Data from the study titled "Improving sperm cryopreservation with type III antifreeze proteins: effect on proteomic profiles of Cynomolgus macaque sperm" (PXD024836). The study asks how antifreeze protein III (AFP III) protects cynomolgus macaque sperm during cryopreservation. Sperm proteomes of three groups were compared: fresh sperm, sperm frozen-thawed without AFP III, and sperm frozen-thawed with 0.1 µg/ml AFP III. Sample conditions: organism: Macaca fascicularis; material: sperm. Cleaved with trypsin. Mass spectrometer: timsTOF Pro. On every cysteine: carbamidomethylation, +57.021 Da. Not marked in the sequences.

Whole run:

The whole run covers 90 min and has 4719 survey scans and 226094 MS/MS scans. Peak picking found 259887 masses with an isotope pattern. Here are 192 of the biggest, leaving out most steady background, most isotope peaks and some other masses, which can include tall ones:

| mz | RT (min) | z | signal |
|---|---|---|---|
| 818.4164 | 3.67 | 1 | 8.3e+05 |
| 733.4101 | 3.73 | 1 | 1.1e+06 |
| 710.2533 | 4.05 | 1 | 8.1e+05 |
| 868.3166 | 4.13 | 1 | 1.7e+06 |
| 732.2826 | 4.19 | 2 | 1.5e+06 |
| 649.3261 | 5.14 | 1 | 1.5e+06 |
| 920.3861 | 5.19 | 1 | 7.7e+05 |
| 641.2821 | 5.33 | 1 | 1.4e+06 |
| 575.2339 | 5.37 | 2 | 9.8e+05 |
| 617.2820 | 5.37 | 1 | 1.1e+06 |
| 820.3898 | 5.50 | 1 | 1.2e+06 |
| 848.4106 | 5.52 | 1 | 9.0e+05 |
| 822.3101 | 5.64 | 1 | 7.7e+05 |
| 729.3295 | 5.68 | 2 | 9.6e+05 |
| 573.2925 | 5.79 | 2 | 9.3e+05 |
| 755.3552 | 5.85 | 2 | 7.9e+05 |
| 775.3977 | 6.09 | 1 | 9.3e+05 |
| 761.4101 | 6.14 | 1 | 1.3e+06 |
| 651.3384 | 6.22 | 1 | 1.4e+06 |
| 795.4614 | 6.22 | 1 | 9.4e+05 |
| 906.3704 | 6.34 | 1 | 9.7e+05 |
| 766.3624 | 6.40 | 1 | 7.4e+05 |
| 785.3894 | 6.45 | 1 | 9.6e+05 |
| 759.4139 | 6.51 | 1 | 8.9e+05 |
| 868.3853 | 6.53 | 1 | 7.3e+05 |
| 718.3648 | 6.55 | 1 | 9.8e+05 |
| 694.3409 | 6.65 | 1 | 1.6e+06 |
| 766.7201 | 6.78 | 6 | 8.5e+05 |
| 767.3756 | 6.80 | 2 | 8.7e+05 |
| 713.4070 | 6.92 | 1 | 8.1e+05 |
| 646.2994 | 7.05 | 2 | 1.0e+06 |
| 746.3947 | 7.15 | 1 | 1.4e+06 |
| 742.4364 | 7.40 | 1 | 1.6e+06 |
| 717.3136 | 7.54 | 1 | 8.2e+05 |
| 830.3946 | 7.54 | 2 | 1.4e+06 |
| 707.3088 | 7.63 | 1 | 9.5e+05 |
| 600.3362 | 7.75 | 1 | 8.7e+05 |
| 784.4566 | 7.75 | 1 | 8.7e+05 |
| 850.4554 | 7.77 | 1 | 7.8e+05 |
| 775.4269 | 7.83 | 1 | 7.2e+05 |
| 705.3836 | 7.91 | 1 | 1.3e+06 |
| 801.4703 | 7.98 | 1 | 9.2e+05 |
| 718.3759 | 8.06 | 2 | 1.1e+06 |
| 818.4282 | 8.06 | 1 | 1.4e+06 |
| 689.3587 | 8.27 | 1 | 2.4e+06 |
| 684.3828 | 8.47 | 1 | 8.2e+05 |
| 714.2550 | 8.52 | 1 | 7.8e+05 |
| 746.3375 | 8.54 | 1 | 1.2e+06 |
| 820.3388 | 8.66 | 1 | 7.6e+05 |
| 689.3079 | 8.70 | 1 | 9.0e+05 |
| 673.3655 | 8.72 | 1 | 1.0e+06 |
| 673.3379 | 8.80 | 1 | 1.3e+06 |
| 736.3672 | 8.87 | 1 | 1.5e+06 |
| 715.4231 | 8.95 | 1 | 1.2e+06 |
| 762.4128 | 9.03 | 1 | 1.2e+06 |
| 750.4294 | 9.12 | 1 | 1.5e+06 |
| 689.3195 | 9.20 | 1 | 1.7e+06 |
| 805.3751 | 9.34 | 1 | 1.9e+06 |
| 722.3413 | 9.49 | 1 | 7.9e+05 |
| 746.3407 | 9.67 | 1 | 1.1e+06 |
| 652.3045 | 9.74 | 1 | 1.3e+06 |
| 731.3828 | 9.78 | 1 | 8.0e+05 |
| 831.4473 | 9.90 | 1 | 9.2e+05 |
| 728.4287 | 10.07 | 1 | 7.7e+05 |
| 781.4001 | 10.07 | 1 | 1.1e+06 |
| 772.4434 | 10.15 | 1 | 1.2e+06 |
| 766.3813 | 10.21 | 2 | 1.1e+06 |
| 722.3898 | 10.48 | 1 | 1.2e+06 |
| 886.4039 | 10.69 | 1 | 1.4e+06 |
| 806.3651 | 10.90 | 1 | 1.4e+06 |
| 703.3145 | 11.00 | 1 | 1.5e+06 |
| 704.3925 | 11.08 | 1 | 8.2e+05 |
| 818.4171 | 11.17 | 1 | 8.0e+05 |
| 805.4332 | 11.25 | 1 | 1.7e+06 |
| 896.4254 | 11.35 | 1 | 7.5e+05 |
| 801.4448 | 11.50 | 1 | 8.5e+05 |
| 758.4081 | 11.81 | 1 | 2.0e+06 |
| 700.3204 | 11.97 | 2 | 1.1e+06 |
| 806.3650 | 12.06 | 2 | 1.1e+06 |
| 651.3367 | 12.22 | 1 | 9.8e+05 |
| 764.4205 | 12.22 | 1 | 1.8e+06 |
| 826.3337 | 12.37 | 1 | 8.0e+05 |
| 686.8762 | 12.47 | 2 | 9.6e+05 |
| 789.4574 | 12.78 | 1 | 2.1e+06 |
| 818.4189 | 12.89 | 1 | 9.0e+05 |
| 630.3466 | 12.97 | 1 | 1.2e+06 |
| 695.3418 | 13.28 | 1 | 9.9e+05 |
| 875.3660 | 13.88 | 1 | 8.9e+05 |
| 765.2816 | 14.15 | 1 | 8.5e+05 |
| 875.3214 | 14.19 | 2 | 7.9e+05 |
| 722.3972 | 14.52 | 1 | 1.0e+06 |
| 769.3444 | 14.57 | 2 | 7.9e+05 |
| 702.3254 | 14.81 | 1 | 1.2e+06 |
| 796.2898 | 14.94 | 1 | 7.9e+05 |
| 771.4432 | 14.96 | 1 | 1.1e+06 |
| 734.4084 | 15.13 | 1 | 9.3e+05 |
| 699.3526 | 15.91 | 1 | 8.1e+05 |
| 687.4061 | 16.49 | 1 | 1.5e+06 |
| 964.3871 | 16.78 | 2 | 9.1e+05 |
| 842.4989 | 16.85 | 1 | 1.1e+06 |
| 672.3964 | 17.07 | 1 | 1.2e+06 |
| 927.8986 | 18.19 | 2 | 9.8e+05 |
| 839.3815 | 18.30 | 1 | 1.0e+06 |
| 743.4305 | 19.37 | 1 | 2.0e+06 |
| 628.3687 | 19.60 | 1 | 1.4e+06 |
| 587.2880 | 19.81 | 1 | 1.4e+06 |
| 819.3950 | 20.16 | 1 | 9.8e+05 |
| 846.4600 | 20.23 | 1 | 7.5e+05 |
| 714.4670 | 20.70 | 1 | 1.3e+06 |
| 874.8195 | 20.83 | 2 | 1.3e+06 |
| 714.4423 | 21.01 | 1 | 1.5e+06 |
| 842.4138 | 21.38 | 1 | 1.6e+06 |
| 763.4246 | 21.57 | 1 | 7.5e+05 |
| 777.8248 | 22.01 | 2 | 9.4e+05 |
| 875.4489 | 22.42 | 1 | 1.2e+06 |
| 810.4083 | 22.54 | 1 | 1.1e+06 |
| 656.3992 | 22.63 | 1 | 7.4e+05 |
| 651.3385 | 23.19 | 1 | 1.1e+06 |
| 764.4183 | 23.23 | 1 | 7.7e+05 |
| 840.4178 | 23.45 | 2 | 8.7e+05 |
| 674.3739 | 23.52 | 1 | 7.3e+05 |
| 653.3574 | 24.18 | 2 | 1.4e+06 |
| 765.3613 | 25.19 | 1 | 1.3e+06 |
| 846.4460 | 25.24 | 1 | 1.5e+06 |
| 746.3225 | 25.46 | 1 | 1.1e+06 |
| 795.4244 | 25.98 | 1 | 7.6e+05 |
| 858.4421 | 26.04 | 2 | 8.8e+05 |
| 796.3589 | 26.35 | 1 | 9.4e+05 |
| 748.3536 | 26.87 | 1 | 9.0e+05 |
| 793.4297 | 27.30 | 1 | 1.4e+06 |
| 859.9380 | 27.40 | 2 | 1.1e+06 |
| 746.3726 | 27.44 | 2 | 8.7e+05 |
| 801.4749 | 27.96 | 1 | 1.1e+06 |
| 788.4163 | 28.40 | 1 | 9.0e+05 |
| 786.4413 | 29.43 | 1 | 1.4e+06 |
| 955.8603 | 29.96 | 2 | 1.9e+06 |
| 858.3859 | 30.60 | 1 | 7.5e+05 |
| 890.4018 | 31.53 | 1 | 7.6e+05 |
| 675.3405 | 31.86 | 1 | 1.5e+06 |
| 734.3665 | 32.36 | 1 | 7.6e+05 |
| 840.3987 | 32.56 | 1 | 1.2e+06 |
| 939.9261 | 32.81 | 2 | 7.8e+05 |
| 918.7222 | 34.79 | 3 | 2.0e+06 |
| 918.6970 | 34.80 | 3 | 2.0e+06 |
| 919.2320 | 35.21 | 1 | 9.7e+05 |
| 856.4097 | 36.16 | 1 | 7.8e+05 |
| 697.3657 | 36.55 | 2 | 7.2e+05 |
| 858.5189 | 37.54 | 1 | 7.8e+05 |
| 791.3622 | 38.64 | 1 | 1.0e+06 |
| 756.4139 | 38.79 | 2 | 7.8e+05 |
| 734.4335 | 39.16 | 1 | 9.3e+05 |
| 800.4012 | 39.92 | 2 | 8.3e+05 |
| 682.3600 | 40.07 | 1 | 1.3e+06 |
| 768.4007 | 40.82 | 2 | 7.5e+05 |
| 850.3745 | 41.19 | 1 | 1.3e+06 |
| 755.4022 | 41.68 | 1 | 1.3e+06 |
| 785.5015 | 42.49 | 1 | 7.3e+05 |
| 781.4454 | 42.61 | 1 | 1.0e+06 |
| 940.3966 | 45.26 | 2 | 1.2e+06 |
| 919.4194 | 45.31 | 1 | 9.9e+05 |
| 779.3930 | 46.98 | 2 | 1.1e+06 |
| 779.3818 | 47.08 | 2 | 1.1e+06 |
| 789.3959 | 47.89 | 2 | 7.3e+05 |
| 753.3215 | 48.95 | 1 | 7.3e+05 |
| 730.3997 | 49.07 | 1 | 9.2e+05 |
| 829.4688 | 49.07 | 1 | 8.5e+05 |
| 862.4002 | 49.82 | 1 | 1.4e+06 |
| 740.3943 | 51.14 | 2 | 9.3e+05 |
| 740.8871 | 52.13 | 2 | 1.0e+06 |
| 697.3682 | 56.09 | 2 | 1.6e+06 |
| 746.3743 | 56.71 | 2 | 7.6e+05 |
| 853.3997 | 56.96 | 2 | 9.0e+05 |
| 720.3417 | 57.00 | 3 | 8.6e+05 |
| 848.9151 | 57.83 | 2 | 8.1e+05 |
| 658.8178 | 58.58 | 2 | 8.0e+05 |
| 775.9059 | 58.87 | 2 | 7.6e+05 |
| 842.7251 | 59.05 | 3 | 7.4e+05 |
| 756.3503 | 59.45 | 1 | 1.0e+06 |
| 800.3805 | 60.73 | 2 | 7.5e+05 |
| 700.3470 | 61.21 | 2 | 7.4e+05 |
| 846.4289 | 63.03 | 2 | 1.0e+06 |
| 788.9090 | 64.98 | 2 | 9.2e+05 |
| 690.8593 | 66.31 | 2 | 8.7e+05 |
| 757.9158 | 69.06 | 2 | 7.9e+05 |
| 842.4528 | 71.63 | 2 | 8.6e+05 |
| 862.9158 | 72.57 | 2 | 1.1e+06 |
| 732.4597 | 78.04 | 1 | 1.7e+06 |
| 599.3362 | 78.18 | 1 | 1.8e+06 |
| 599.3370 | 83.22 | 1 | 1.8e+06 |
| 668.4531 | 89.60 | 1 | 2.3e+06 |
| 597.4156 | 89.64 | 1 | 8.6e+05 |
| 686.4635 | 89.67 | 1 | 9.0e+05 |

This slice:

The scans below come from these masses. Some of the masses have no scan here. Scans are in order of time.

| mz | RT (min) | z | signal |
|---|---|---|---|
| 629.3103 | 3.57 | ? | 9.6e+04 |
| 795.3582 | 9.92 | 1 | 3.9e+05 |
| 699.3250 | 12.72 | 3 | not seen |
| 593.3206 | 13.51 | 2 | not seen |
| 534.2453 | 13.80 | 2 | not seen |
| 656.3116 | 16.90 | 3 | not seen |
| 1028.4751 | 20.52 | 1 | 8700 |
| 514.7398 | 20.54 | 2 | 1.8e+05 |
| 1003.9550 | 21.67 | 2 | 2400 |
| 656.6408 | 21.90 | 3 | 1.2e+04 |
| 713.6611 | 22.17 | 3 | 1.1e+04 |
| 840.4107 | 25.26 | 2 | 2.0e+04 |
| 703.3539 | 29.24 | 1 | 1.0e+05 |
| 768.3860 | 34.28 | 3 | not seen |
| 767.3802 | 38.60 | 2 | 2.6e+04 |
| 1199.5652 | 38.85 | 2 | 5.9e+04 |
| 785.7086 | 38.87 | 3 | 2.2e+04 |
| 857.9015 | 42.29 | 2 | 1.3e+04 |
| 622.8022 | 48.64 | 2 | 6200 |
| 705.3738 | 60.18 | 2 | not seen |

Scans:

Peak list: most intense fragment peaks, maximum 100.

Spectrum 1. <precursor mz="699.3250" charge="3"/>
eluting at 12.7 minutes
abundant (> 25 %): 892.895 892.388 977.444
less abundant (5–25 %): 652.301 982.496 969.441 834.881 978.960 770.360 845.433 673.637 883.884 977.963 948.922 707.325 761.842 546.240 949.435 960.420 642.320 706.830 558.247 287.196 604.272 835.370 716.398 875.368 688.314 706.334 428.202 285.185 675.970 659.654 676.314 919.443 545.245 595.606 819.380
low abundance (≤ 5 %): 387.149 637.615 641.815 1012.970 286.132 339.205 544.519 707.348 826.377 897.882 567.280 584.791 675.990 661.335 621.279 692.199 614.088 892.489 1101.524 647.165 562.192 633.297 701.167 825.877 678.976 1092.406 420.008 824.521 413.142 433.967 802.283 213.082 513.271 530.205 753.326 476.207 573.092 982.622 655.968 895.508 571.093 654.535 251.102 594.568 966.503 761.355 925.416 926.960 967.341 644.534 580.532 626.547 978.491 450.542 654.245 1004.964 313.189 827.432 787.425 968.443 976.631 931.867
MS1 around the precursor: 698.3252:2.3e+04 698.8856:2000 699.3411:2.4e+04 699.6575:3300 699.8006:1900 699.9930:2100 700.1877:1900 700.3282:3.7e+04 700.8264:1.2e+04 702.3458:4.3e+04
Possible peptides:
1. AAGIDEQENWHEGKENIR	near certain, 99%
Annotated peaks:
| m/z | ion |
|---|---|
| 313.189 | b4 |
| 387.149 | EQE internal |
| 428.202 | b5 |
| 513.271 | y4-18 |
| 584.791 | y9^2 |
| 633.297 | y10-17^2 |
| 641.815 | y10^2 |
| 642.320 | y10^2 isotope |
| 706.334 | y11^2 |
| 706.830 | y11^2 isotope |
| 707.325 | y11^2 2nd isotope |
| 716.398 | y6 |
| 761.355 | y12-18^2 |
| 761.842 | y12-17^2 |
| 770.360 | y12^2 |
| 825.877 | y13-18^2 |
| 826.377 | y13-17^2 |
| 827.432 | y7-18 |
| 834.881 | y13^2 |
| 845.433 | y7 |
| 883.884 | y14-17^2 |
| 892.388 | y14^2 |
| 892.895 | y14^2 isotope |
| 948.922 | y15^2 |
| 968.443 | y16-18^2 |
| 977.444 | y16^2 |
| 982.496 | y8 |
| 1012.970 | y17^2 |

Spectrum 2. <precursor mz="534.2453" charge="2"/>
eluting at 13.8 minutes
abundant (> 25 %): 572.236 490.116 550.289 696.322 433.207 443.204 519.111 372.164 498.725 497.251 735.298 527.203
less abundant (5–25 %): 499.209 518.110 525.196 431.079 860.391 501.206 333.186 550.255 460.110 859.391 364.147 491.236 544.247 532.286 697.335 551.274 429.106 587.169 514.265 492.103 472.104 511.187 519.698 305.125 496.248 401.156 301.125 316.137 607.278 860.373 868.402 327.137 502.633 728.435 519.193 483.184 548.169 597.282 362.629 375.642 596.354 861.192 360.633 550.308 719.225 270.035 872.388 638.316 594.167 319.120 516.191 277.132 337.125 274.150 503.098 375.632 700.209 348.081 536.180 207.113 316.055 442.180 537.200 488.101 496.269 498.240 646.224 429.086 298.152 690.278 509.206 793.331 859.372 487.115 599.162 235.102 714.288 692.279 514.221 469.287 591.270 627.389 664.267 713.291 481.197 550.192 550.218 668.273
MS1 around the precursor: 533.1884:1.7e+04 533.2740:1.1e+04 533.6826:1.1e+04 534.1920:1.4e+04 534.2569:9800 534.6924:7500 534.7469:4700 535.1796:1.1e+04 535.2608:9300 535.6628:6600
Possible peptides:
1. AHYAEYWK	near certain, 98%
Annotated peaks:
| m/z | ion |
|---|---|
| 333.186 | y2 |
| 364.147 | YAE internal |
| 372.164 | b3 |
| 443.204 | b4 |
| 496.248 | y3 |
| 498.725 | y7^2 |
| 527.203 | YAEY internal |
| 550.218 | AEYW internal |
| 572.236 | b5 |
| 607.278 | y4-18 |
| 696.322 | y5 |
| 735.298 | b6 |
| 859.391 | y6 |

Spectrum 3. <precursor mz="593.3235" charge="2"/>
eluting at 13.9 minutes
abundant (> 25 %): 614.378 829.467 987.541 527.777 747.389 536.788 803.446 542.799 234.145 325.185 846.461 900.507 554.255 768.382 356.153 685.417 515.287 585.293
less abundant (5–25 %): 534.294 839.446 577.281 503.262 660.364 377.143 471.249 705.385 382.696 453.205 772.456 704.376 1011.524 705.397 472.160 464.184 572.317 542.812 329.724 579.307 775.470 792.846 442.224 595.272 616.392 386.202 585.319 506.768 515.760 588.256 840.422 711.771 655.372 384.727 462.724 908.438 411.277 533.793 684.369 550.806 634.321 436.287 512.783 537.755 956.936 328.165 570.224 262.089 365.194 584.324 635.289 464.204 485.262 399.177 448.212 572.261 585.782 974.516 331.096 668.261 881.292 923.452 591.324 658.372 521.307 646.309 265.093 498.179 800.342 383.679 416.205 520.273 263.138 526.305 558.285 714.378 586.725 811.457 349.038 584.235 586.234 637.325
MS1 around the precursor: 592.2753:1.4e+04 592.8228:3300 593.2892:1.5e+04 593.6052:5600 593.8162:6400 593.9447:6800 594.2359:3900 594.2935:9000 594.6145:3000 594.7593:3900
Possible peptides:
1. TPSAGSAPVALSK	near certain, 99%
Annotated peaks:
| m/z | ion |
|---|---|
| 234.145 | y2 |
| 485.262 | y11-18^2 |
| 533.793 | y12-18^2 |
| 534.294 | y12-17^2 |
| 542.799 | y12^2 |
| 554.255 | b7-18 |
| 572.261 | b7 |
| 584.324 | prec-18^2 |
| 614.378 | y6 |
| 685.417 | y7 |
| 768.382 | b9 |
| 772.456 | y8 |
| 811.457 | y9-18 |
| 829.467 | y9 |
| 900.507 | y10 |
| 987.541 | y11 |

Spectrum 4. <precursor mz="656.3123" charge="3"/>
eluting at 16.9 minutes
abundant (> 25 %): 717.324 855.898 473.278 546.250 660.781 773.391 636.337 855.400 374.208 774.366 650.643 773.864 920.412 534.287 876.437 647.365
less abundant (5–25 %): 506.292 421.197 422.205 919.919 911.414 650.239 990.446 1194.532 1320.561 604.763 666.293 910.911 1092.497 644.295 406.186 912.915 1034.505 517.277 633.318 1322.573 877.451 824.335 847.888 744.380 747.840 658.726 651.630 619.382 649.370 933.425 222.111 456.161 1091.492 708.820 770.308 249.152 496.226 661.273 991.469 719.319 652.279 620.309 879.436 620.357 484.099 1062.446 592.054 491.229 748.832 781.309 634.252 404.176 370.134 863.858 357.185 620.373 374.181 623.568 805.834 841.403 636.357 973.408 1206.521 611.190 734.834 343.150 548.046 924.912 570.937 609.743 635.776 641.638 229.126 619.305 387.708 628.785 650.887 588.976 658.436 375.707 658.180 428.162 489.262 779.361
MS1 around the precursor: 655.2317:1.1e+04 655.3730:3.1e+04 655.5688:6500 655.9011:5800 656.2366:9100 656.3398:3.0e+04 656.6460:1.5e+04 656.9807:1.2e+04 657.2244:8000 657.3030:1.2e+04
Possible peptides:
1. KEYILNDTGCHYVGAAR	near certain, 99%
Annotated peaks:
| m/z | ion |
|---|---|
| 229.126 | y2-17 |
| 357.185 | y4-17 |
| 374.208 | y4 |
| 404.176 | b3-17 |
| 456.161 | TGCH internal |
| 473.278 | y5 |
| 506.292 | a4 |
| 534.287 | b4 |
| 546.250 | y10^2 |
| 619.305 | y6-17 |
| 636.337 | y6 |
| 647.365 | b5 |
| 650.643 | prec-17^3 |
| 660.781 | y12^2 |
| 666.293 | b11^2 |
| 708.820 | y13-17^2 |
| 717.324 | y13^2 |
| 744.380 | b6-17 |
| 773.391 | y7 |
| 773.864 | y14^2 |
| 774.366 | y14^2 isotope |
| 855.400 | y15^2 |
| 855.898 | y15^2 isotope |
| 876.437 | b7 |
| 910.911 | y16-18^2 |
| 911.414 | y16-17^2 |
| 919.919 | y16^2 |
| 933.425 | y8 |
| 973.408 | y9-17 |
| 990.446 | y9 |
| 1034.505 | b9 |
| 1091.492 | y10 |
| 1194.532 | b10 |
| 1206.521 | y11 |
| 1320.561 | y12 |

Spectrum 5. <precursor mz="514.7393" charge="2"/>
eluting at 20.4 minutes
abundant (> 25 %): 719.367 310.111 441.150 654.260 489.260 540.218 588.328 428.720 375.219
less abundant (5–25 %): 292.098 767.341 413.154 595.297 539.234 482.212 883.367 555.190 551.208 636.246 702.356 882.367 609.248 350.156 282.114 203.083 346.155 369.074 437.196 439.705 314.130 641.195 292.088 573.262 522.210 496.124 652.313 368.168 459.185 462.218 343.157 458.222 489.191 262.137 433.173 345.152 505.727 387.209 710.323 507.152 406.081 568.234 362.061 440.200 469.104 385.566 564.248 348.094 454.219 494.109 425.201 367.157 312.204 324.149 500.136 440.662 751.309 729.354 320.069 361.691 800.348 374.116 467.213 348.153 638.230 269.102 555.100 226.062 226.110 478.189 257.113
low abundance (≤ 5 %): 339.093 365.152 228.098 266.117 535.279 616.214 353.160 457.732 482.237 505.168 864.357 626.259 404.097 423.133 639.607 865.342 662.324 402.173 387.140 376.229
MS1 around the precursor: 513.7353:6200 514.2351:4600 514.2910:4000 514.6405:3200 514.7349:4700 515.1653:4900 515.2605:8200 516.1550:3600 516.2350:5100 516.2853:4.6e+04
Possible peptides:
1. DGHMVNLDK	near certain, 99%
Annotated peaks:
| m/z | ion |
|---|---|
| 262.137 | y2 |
| 269.102 | HM internal |
| 282.114 | a3 |
| 292.098 | b3-18 |
| 310.111 | b3 |
| 343.157 | NLD internal |
| 345.152 | MVN internal |
| 368.168 | HMV internal |
| 375.219 | y3 |
| 413.154 | a4 |
| 428.720 | y7^2 |
| 433.173 | b8-17^2 |
| 441.150 | b4 |
| 482.212 | HMVN internal |
| 489.260 | y4 |
| 522.210 | b5-18 |
| 540.218 | b5 |
| 588.328 | y5 |
| 636.246 | b6-18 |
| 654.260 | b6 |
| 719.367 | y6 |
| 767.341 | b7 |
| 864.357 | b8-18 |
| 865.342 | b8-17 |
| 882.367 | b8 |

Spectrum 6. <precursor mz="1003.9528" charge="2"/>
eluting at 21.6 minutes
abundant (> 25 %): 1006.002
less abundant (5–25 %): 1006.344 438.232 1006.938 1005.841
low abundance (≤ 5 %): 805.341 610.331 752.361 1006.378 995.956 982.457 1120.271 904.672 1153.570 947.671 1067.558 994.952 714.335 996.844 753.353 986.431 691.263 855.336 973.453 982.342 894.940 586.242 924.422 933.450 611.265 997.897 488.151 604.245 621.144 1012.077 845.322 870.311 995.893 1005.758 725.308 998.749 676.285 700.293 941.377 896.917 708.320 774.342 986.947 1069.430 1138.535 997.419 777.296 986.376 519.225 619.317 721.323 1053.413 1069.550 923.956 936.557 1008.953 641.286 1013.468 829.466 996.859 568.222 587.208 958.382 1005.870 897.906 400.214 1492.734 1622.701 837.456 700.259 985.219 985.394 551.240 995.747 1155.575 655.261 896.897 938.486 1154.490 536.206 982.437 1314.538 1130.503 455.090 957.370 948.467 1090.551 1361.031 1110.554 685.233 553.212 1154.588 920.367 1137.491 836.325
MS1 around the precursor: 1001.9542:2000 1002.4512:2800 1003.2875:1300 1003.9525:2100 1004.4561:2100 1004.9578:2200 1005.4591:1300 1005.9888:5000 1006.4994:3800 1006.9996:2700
Possible peptides:
1. DVSQSSSYSQTEVK[+43.0058]AYGK	long shot, 25%
2. DVSQSSSYSQTEVKAYGK[+43.0058]	long shot, 10%
3. something unlisted	likely, 65%
Same sequence; the site is what is uncertain.
Annotated peaks (first sequence):
| m/z | ion |
|---|---|
| 438.232 | y4 |
| 586.242 | b6-18 |
| 604.245 | b6 |
| 836.325 | b8-18 |
| 837.456 | y7 |
| 896.917 | y16^2 |
| 938.486 | y8 |
| 941.377 | b9 |
| 994.952 | prec-18^2 |
| 1069.430 | b10 |
| 1153.570 | y10 |
| 1622.701 | b15-18 |

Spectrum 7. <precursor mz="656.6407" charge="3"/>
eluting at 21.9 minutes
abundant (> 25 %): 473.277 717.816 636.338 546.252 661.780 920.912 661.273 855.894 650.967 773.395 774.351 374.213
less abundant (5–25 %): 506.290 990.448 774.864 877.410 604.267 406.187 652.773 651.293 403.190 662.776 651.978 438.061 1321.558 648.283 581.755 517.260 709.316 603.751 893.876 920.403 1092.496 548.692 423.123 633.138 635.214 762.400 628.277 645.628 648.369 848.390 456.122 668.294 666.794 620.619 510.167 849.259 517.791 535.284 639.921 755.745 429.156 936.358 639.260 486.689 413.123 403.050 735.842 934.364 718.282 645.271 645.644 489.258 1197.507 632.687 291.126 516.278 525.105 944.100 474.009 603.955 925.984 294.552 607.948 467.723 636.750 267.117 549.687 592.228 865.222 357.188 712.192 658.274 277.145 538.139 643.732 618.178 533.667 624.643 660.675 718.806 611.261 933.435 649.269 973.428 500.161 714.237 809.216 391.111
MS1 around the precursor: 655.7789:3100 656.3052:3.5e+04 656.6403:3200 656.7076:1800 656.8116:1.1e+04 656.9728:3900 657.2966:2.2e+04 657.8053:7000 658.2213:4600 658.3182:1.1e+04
Compared with scan 4, this peptide measures about 0.99 Da heavier. Recurring here: that scan's y4, y5, y6, y7, y8, y9 and y10^2. Shifted by that mass, divided by the ion's charge: that scan's b7 to 877.410, b11^2 to 666.794, y12 to 1321.558, y12^2 to 661.273, y13^2 to 717.816.
Possible peptides:
1. KEYILN[+0.9840]DTGCHYVGAAR	near certain, 98%
Annotated peaks:
| m/z | ion |
|---|---|
| 357.188 | y4-17 |
| 374.213 | y4 |
| 403.190 | b3-18 |
| 473.277 | y5 |
| 516.278 | b4-18 |
| 517.260 | b4-17 |
| 546.252 | y10^2 |
| 636.338 | y6 |
| 650.967 | prec-17^3 |
| 652.773 | y12-17^2 |
| 658.274 | b11-17^2 |
| 661.273 | y12^2 |
| 661.780 | y12^2 isotope |
| 666.794 | b11^2 |
| 709.316 | y13-17^2 |
| 717.816 | y13^2 |
| 762.400 | b6 |
| 773.395 | y7 |
| 774.351 | y14^2 |
| 855.894 | y15^2 |
| 877.410 | b7 |
| 920.403 | y16^2 |
| 933.435 | y8 |
| 973.428 | y9-17 |
| 990.448 | y9 |
| 1321.558 | y12 |

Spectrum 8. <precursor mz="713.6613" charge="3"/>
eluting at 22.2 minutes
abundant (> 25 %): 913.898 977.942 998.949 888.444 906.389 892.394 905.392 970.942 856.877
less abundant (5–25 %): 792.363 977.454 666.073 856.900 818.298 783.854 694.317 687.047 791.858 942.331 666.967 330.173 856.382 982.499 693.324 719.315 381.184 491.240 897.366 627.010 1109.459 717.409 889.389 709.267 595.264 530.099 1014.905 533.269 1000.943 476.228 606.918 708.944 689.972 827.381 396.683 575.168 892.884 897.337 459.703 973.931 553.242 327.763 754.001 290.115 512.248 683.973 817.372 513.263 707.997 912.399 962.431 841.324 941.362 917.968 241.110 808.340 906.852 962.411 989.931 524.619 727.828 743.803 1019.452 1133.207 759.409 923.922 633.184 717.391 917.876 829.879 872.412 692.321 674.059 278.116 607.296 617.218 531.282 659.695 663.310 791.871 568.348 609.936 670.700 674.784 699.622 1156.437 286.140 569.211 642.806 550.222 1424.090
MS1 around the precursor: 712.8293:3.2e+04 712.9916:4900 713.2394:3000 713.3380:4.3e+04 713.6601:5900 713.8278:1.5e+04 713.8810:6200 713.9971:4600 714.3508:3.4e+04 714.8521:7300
Relative to scan 1, the neutral mass is about 43.01 Da heavier. Shifted by that mass, divided by the ion's charge: scan 1's y6 to 759.409, y7 to 888.444, y10^2 to 663.310, y11^2 to 727.828, y12^2 to 791.871.
Possible peptides:
1. AAGIDEQENWHEGK[+43.0058]ENIR	very likely, 85%
2. something unlisted	long shot, 15%
Annotated peaks:
| m/z | ion |
|---|---|
| 513.263 | y8^2 |
| 531.282 | y4 |
| 663.310 | y10^2 |
| 707.997 | prec-17^3 |
| 719.315 | b13^2 |
| 727.828 | y11^2 |
| 759.409 | y6 |
| 791.871 | y12^2 |
| 856.382 | y13^2 |
| 856.877 | y13^2 isotope |
| 888.444 | y7 |
| 905.392 | y14-17^2 |
| 913.898 | y14^2 |
| 917.876 | b16-17^2 |
| 973.931 | b17-18^2 |
| 989.931 | y16-18^2 |
| 998.949 | y16^2 |

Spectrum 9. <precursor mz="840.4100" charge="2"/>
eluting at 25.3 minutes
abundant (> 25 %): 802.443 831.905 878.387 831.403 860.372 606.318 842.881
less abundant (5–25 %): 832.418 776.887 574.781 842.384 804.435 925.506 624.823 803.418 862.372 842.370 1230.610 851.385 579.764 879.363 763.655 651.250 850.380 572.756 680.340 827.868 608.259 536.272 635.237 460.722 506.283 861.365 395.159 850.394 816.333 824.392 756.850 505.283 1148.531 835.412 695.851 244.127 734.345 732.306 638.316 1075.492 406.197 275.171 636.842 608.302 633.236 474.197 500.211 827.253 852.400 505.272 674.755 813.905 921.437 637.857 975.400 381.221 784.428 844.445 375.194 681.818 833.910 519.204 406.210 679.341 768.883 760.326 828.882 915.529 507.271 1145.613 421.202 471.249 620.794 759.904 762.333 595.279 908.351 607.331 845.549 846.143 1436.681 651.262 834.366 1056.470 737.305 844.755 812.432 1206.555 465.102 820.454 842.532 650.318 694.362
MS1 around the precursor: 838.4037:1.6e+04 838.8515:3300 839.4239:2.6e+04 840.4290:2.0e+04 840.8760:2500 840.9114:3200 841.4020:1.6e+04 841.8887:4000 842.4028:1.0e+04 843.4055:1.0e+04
Possible peptides:
1. EYDKDNIPVTVMQK	near certain, 99%
Annotated peaks:
| m/z | ion |
|---|---|
| 275.171 | y2 |
| 406.210 | y3 |
| 505.283 | y4 |
| 506.283 | y9-18^2 |
| 519.204 | b4-17 |
| 579.764 | b10-17^2 |
| 606.318 | y5 |
| 636.842 | y11^2 |
| 651.262 | b5 |
| 694.362 | y12^2 |
| 784.428 | y7-18 |
| 802.443 | y7 |
| 831.403 | prec-18^2 |
| 831.905 | prec-17^2 |
| 850.394 | a7 |
| 860.372 | b7-18 |
| 861.365 | b7-17 |
| 878.387 | b7 |
| 915.529 | y8 |

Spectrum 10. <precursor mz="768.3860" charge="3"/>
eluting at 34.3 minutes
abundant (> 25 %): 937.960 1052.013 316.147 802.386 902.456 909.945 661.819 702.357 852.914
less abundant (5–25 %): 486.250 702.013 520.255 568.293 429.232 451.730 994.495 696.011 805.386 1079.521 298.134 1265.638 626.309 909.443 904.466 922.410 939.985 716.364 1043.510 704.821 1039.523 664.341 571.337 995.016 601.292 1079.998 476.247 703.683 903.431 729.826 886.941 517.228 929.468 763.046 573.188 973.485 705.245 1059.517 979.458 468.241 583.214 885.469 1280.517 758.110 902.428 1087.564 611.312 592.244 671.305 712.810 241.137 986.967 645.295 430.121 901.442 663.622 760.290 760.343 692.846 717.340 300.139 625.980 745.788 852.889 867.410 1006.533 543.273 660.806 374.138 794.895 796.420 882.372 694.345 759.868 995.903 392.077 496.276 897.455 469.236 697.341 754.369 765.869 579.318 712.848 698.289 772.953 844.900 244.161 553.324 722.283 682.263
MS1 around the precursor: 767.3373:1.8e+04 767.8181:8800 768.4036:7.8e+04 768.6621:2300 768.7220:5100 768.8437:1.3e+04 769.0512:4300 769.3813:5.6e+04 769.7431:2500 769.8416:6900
Possible peptides:
1. TVDLGLTGN[+0.9840]HGVVHPSLADSANK	very likely, 90%
Annotated peaks:
| m/z | ion |
|---|---|
| 298.134 | b3-18 |
| 316.147 | b3 |
| 429.232 | b4 |
| 451.730 | y9^2 |
| 468.241 | b5-18 |
| 486.250 | b5 |
| 517.228 | y5-17 |
| 520.255 | y10^2 |
| 692.846 | b14-17^2 |
| 716.364 | y14^2 |
| 802.386 | y16^2 |
| 805.386 | y8 |
| 852.914 | y17^2 |
| 885.469 | b18^2 |
| 902.456 | y9 |
| 909.443 | y18^2 |
| 909.945 | y18^2 isotope |
| 929.468 | y19-17^2 |
| 937.960 | y19^2 |
| 994.495 | y20^2 |
| 1039.523 | y10 |
| 1043.510 | y21-17^2 |
| 1052.013 | y21^2 |

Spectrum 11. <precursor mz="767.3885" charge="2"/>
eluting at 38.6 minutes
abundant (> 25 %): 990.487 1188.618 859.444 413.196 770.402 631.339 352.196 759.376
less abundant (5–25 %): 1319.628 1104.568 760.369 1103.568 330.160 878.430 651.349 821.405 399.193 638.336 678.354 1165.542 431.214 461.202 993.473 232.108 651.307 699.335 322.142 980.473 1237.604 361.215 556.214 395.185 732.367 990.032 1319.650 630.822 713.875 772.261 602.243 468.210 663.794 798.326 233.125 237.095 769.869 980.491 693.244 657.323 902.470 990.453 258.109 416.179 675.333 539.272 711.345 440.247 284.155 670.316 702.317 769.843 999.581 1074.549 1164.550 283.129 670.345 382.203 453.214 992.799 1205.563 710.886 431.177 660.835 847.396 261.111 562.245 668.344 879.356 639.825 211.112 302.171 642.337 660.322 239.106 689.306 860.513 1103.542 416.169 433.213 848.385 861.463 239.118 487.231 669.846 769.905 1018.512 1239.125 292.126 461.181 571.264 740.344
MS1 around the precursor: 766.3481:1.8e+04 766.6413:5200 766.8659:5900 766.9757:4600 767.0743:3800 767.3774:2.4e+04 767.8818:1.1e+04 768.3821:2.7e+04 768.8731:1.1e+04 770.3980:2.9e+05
Possible peptides:
1. TLSEIMVENQIEK	near certain, 99%
Annotated peaks:
| m/z | ion |
|---|---|
| 284.155 | b3-18 |
| 302.171 | b3 |
| 413.196 | b4-18 |
| 431.214 | b4 |
| 461.202 | SEIM internal |
| 487.231 | y8-17^2 |
| 631.339 | y5 |
| 657.323 | b6-18 |
| 660.322 | y11^2 |
| 675.333 | b6 |
| 760.369 | y6 |
| 859.444 | y7 |
| 990.487 | y8 |
| 1103.568 | y9 |
| 1104.568 | y9 isotope |
| 1319.650 | y11 |

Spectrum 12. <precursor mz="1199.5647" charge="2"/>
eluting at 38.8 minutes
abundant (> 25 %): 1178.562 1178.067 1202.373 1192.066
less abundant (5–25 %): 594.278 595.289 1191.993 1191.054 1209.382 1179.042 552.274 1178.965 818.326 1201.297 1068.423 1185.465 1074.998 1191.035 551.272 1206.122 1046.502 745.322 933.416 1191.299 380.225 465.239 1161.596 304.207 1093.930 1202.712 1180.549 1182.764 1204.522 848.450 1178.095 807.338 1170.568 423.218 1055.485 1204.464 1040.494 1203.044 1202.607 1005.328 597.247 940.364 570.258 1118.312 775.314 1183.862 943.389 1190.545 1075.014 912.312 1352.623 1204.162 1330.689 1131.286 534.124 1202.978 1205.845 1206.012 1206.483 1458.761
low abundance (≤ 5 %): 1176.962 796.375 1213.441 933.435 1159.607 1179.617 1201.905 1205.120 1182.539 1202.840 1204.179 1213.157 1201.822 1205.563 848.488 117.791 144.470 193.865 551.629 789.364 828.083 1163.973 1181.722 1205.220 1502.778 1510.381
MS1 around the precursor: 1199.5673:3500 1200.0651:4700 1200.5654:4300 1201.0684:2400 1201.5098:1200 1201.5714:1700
Possible peptides:
1. HLVDEPQNLIK[+43.0058]QNCDQFEK	toss-up, 40%
2. something unlisted	toss-up, 60%
Annotated peaks:
| m/z | ion |
|---|---|
| 423.218 | y3 |
| 465.239 | b4 |
| 551.272 | y4 |
| 594.278 | b5 |
| 933.435 | b8 |
| 940.364 | y7 |
| 1046.502 | b9 |
| 1068.423 | y8 |
| 1159.607 | b10 |
| 1190.545 | prec-18^2 |
| 1191.054 | prec-17^2 |
| 1330.689 | b11 |
| 1352.623 | y10 |
| 1458.761 | b12 |

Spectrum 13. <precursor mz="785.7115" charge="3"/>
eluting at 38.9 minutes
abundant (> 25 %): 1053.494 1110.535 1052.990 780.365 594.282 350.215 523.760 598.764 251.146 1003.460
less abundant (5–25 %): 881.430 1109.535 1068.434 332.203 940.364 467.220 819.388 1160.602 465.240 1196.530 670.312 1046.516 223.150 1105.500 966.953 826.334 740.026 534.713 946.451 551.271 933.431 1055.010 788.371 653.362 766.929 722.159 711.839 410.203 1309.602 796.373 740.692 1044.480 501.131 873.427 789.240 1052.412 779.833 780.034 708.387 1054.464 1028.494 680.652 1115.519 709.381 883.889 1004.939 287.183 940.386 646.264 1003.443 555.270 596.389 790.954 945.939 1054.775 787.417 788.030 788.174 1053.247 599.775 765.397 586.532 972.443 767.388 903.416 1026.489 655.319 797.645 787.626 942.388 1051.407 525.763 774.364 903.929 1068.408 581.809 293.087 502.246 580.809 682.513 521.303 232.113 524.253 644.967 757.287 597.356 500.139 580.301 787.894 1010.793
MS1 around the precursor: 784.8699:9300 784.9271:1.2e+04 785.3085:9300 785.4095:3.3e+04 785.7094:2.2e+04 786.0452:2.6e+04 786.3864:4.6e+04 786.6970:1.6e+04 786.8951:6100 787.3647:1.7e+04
Possible peptides:
1. HLVDEPQNLIKQNCDQFEK	near certain, 99%
Annotated peaks:
| m/z | ion |
|---|---|
| 223.150 | a2 |
| 251.146 | b2 |
| 332.203 | b3-18 |
| 350.215 | b3 |
| 410.203 | b7^2 |
| 465.240 | b4 |
| 467.220 | b8^2 |
| 523.760 | b9^2 |
| 534.713 | y8^2 |
| 551.271 | y4 |
| 580.301 | b10^2 |
| 594.282 | b5 |
| 598.764 | y9^2 |
| 655.319 | y10^2 |
| 708.387 | b12^2 |
| 711.839 | y11^2 |
| 740.026 | y18^3 |
| 765.397 | b13^2 |
| 780.034 | prec-17^3 |
| 819.388 | b7 |
| 826.334 | y6 |
| 881.430 | y14^2 |
| 933.431 | b8 |
| 940.386 | y7 |
| 945.939 | y15^2 |
| 966.953 | b16^2 |
| 1003.460 | y16^2 |
| 1028.494 | b9-18 |
| 1044.480 | y17-17^2 |
| 1046.516 | b9 |
| 1051.407 | y8-17 |
| 1052.990 | y17^2 |
| 1053.494 | y17^2 isotope |
| 1068.434 | y8 |
| 1109.535 | y18^2 |
| 1196.530 | y9 |
| 1309.602 | y10 |

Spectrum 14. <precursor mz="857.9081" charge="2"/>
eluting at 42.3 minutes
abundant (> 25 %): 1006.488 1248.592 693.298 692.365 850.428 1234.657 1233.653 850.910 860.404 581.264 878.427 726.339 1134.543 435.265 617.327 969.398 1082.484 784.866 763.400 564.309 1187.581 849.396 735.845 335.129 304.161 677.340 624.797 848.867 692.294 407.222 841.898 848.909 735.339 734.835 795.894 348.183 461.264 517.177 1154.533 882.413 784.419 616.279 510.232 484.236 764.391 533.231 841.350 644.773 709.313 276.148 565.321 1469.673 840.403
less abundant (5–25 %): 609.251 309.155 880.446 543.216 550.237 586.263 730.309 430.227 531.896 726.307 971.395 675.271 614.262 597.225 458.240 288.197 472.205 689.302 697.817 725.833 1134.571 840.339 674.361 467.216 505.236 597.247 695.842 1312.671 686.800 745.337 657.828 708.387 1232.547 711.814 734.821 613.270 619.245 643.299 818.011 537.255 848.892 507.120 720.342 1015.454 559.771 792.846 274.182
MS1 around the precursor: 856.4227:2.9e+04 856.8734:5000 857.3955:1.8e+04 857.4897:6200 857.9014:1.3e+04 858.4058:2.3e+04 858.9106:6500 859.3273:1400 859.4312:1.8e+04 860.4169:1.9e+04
Possible peptides:
1. FVGYNQQDAQEFLR	near certain, 99%
Annotated peaks:
| m/z | ion |
|---|---|
| 288.197 | y2 |
| 304.161 | b3 |
| 335.129 | GYN internal |
| 435.265 | y3 |
| 564.309 | y4 |
| 581.264 | b5 |
| 616.279 | y10-17^2 |
| 624.797 | y10^2 |
| 674.361 | y5-18 |
| 692.294 | b6-17 |
| 692.365 | y5 |
| 697.817 | y11-17^2 |
| 709.313 | b6 |
| 725.833 | y12-18^2 |
| 734.835 | y12^2 |
| 735.339 | y12^2 isotope |
| 735.845 | y12^2 2nd isotope |
| 763.400 | y6 |
| 848.909 | prec-18^2 |
| 849.396 | prec-17^2 |
| 878.427 | y7 |
| 1006.488 | y8 |
| 1134.543 | y9 |
| 1248.592 | y10 |

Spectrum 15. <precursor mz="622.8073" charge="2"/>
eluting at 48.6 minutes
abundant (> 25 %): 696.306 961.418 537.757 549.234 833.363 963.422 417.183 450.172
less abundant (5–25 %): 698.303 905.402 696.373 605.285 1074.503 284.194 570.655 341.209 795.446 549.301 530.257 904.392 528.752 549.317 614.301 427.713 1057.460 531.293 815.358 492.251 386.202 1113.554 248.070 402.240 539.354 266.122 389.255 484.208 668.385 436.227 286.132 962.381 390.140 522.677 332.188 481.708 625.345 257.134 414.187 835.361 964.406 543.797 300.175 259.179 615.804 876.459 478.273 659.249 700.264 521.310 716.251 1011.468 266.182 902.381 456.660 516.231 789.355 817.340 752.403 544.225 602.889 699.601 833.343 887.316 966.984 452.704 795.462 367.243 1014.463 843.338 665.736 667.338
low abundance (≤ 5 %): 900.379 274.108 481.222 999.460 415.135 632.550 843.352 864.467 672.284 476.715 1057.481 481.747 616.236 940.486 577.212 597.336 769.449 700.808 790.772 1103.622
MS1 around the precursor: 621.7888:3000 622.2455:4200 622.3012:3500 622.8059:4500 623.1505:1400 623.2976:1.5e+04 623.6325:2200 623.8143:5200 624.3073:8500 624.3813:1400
Possible peptides:
1. GLLGAHFVCDR	near certain, 99%
Annotated peaks:
| m/z | ion |
|---|---|
| 266.122 | GAH internal |
| 266.182 | b3-18 |
| 284.194 | b3 |
| 341.209 | b4 |
| 417.183 | y6^2 |
| 450.172 | y3 |
| 452.704 | y7^2 |
| 481.222 | y8^2 |
| 521.310 | a6 |
| 528.752 | y9-18^2 |
| 531.293 | b6-18 |
| 537.757 | y9^2 |
| 544.225 | HFVC internal |
| 549.234 | y4 |
| 549.317 | b6 |
| 614.301 | prec-17^2 |
| 668.385 | a7 |
| 696.306 | y5 |
| 696.373 | b7 |
| 795.446 | b8 |
| 815.358 | y6-18 |
| 833.363 | y6 |
| 904.392 | y7 |
| 961.418 | y8 |
| 1057.481 | y9-17 |
| 1074.503 | y9 |

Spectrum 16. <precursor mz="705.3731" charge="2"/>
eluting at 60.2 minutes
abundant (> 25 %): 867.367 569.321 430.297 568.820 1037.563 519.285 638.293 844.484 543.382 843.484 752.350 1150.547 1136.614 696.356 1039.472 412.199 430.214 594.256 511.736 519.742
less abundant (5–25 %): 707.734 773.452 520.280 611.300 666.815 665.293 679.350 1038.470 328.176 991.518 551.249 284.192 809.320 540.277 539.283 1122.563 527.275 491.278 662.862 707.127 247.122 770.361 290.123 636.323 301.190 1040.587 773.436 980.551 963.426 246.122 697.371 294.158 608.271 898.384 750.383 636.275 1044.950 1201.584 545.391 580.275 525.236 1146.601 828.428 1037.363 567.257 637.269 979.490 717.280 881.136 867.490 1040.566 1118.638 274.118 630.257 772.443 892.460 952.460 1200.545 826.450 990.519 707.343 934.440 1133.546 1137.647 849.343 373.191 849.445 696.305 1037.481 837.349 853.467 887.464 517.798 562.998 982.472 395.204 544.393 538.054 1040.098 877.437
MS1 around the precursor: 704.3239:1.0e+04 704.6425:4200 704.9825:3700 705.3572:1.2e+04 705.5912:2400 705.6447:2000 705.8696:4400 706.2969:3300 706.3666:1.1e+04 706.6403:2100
Possible peptides:
1. SWVGHANDIGLLK	near certain, 99%
Annotated peaks:
| m/z | ion |
|---|---|
| 246.122 | a2 |
| 274.118 | b2 |
| 284.192 | IGL internal |
| 373.191 | b3 |
| 412.199 | b4-18 |
| 430.214 | b4 |
| 430.297 | y4 |
| 519.285 | y10^2 |
| 543.382 | y5 |
| 567.257 | b5 |
| 568.820 | y11^2 |
| 569.321 | y11^2 isotope |
| 638.293 | b6 |
| 696.356 | prec-18^2 |
| 752.350 | b7 |
| 772.443 | y7 |
| 826.450 | y8-17 |
| 843.484 | y8 |
| 849.343 | b8-18 |
| 867.367 | b8 |
| 963.426 | b9-17 |
| 980.551 | y9 |
| 1037.481 | b10 |
| 1037.563 | y10 |
| 1118.638 | y11-18 |
| 1122.563 | a11 |
| 1133.546 | b11-17 |
| 1136.614 | y11 |
| 1150.547 | b11 |

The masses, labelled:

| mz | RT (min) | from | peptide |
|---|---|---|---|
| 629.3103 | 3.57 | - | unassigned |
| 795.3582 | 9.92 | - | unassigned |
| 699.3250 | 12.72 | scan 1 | AAGIDEQENWHEGKENIR |
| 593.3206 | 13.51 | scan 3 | TPSAGSAPVALSK |
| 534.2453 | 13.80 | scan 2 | AHYAEYWK |
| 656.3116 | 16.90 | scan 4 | KEYILNDTGCHYVGAAR |
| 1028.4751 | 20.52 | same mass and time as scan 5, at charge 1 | DGHMVNLDK |
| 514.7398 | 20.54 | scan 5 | DGHMVNLDK |
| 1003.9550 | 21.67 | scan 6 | DVSQSSSYSQTEVK[+43.0058]AYGK (only a guess) |
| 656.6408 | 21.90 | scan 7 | KEYILN[+0.9840]DTGCHYVGAAR |
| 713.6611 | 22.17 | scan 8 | AAGIDEQENWHEGK[+43.0058]ENIR |
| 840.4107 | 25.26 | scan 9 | EYDKDNIPVTVMQK |
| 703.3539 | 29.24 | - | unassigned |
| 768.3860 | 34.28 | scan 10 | TVDLGLTGN[+0.9840]HGVVHPSLADSANK |
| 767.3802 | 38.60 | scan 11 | TLSEIMVENQIEK |
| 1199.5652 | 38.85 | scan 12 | HLVDEPQNLIK[+43.0058]QNCDQFEK (only a guess) |
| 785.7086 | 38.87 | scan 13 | HLVDEPQNLIKQNCDQFEK |
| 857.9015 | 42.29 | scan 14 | FVGYNQQDAQEFLR |
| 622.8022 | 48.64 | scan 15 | GLLGAHFVCDR |
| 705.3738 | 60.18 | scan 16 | SWVGHANDIGLLK |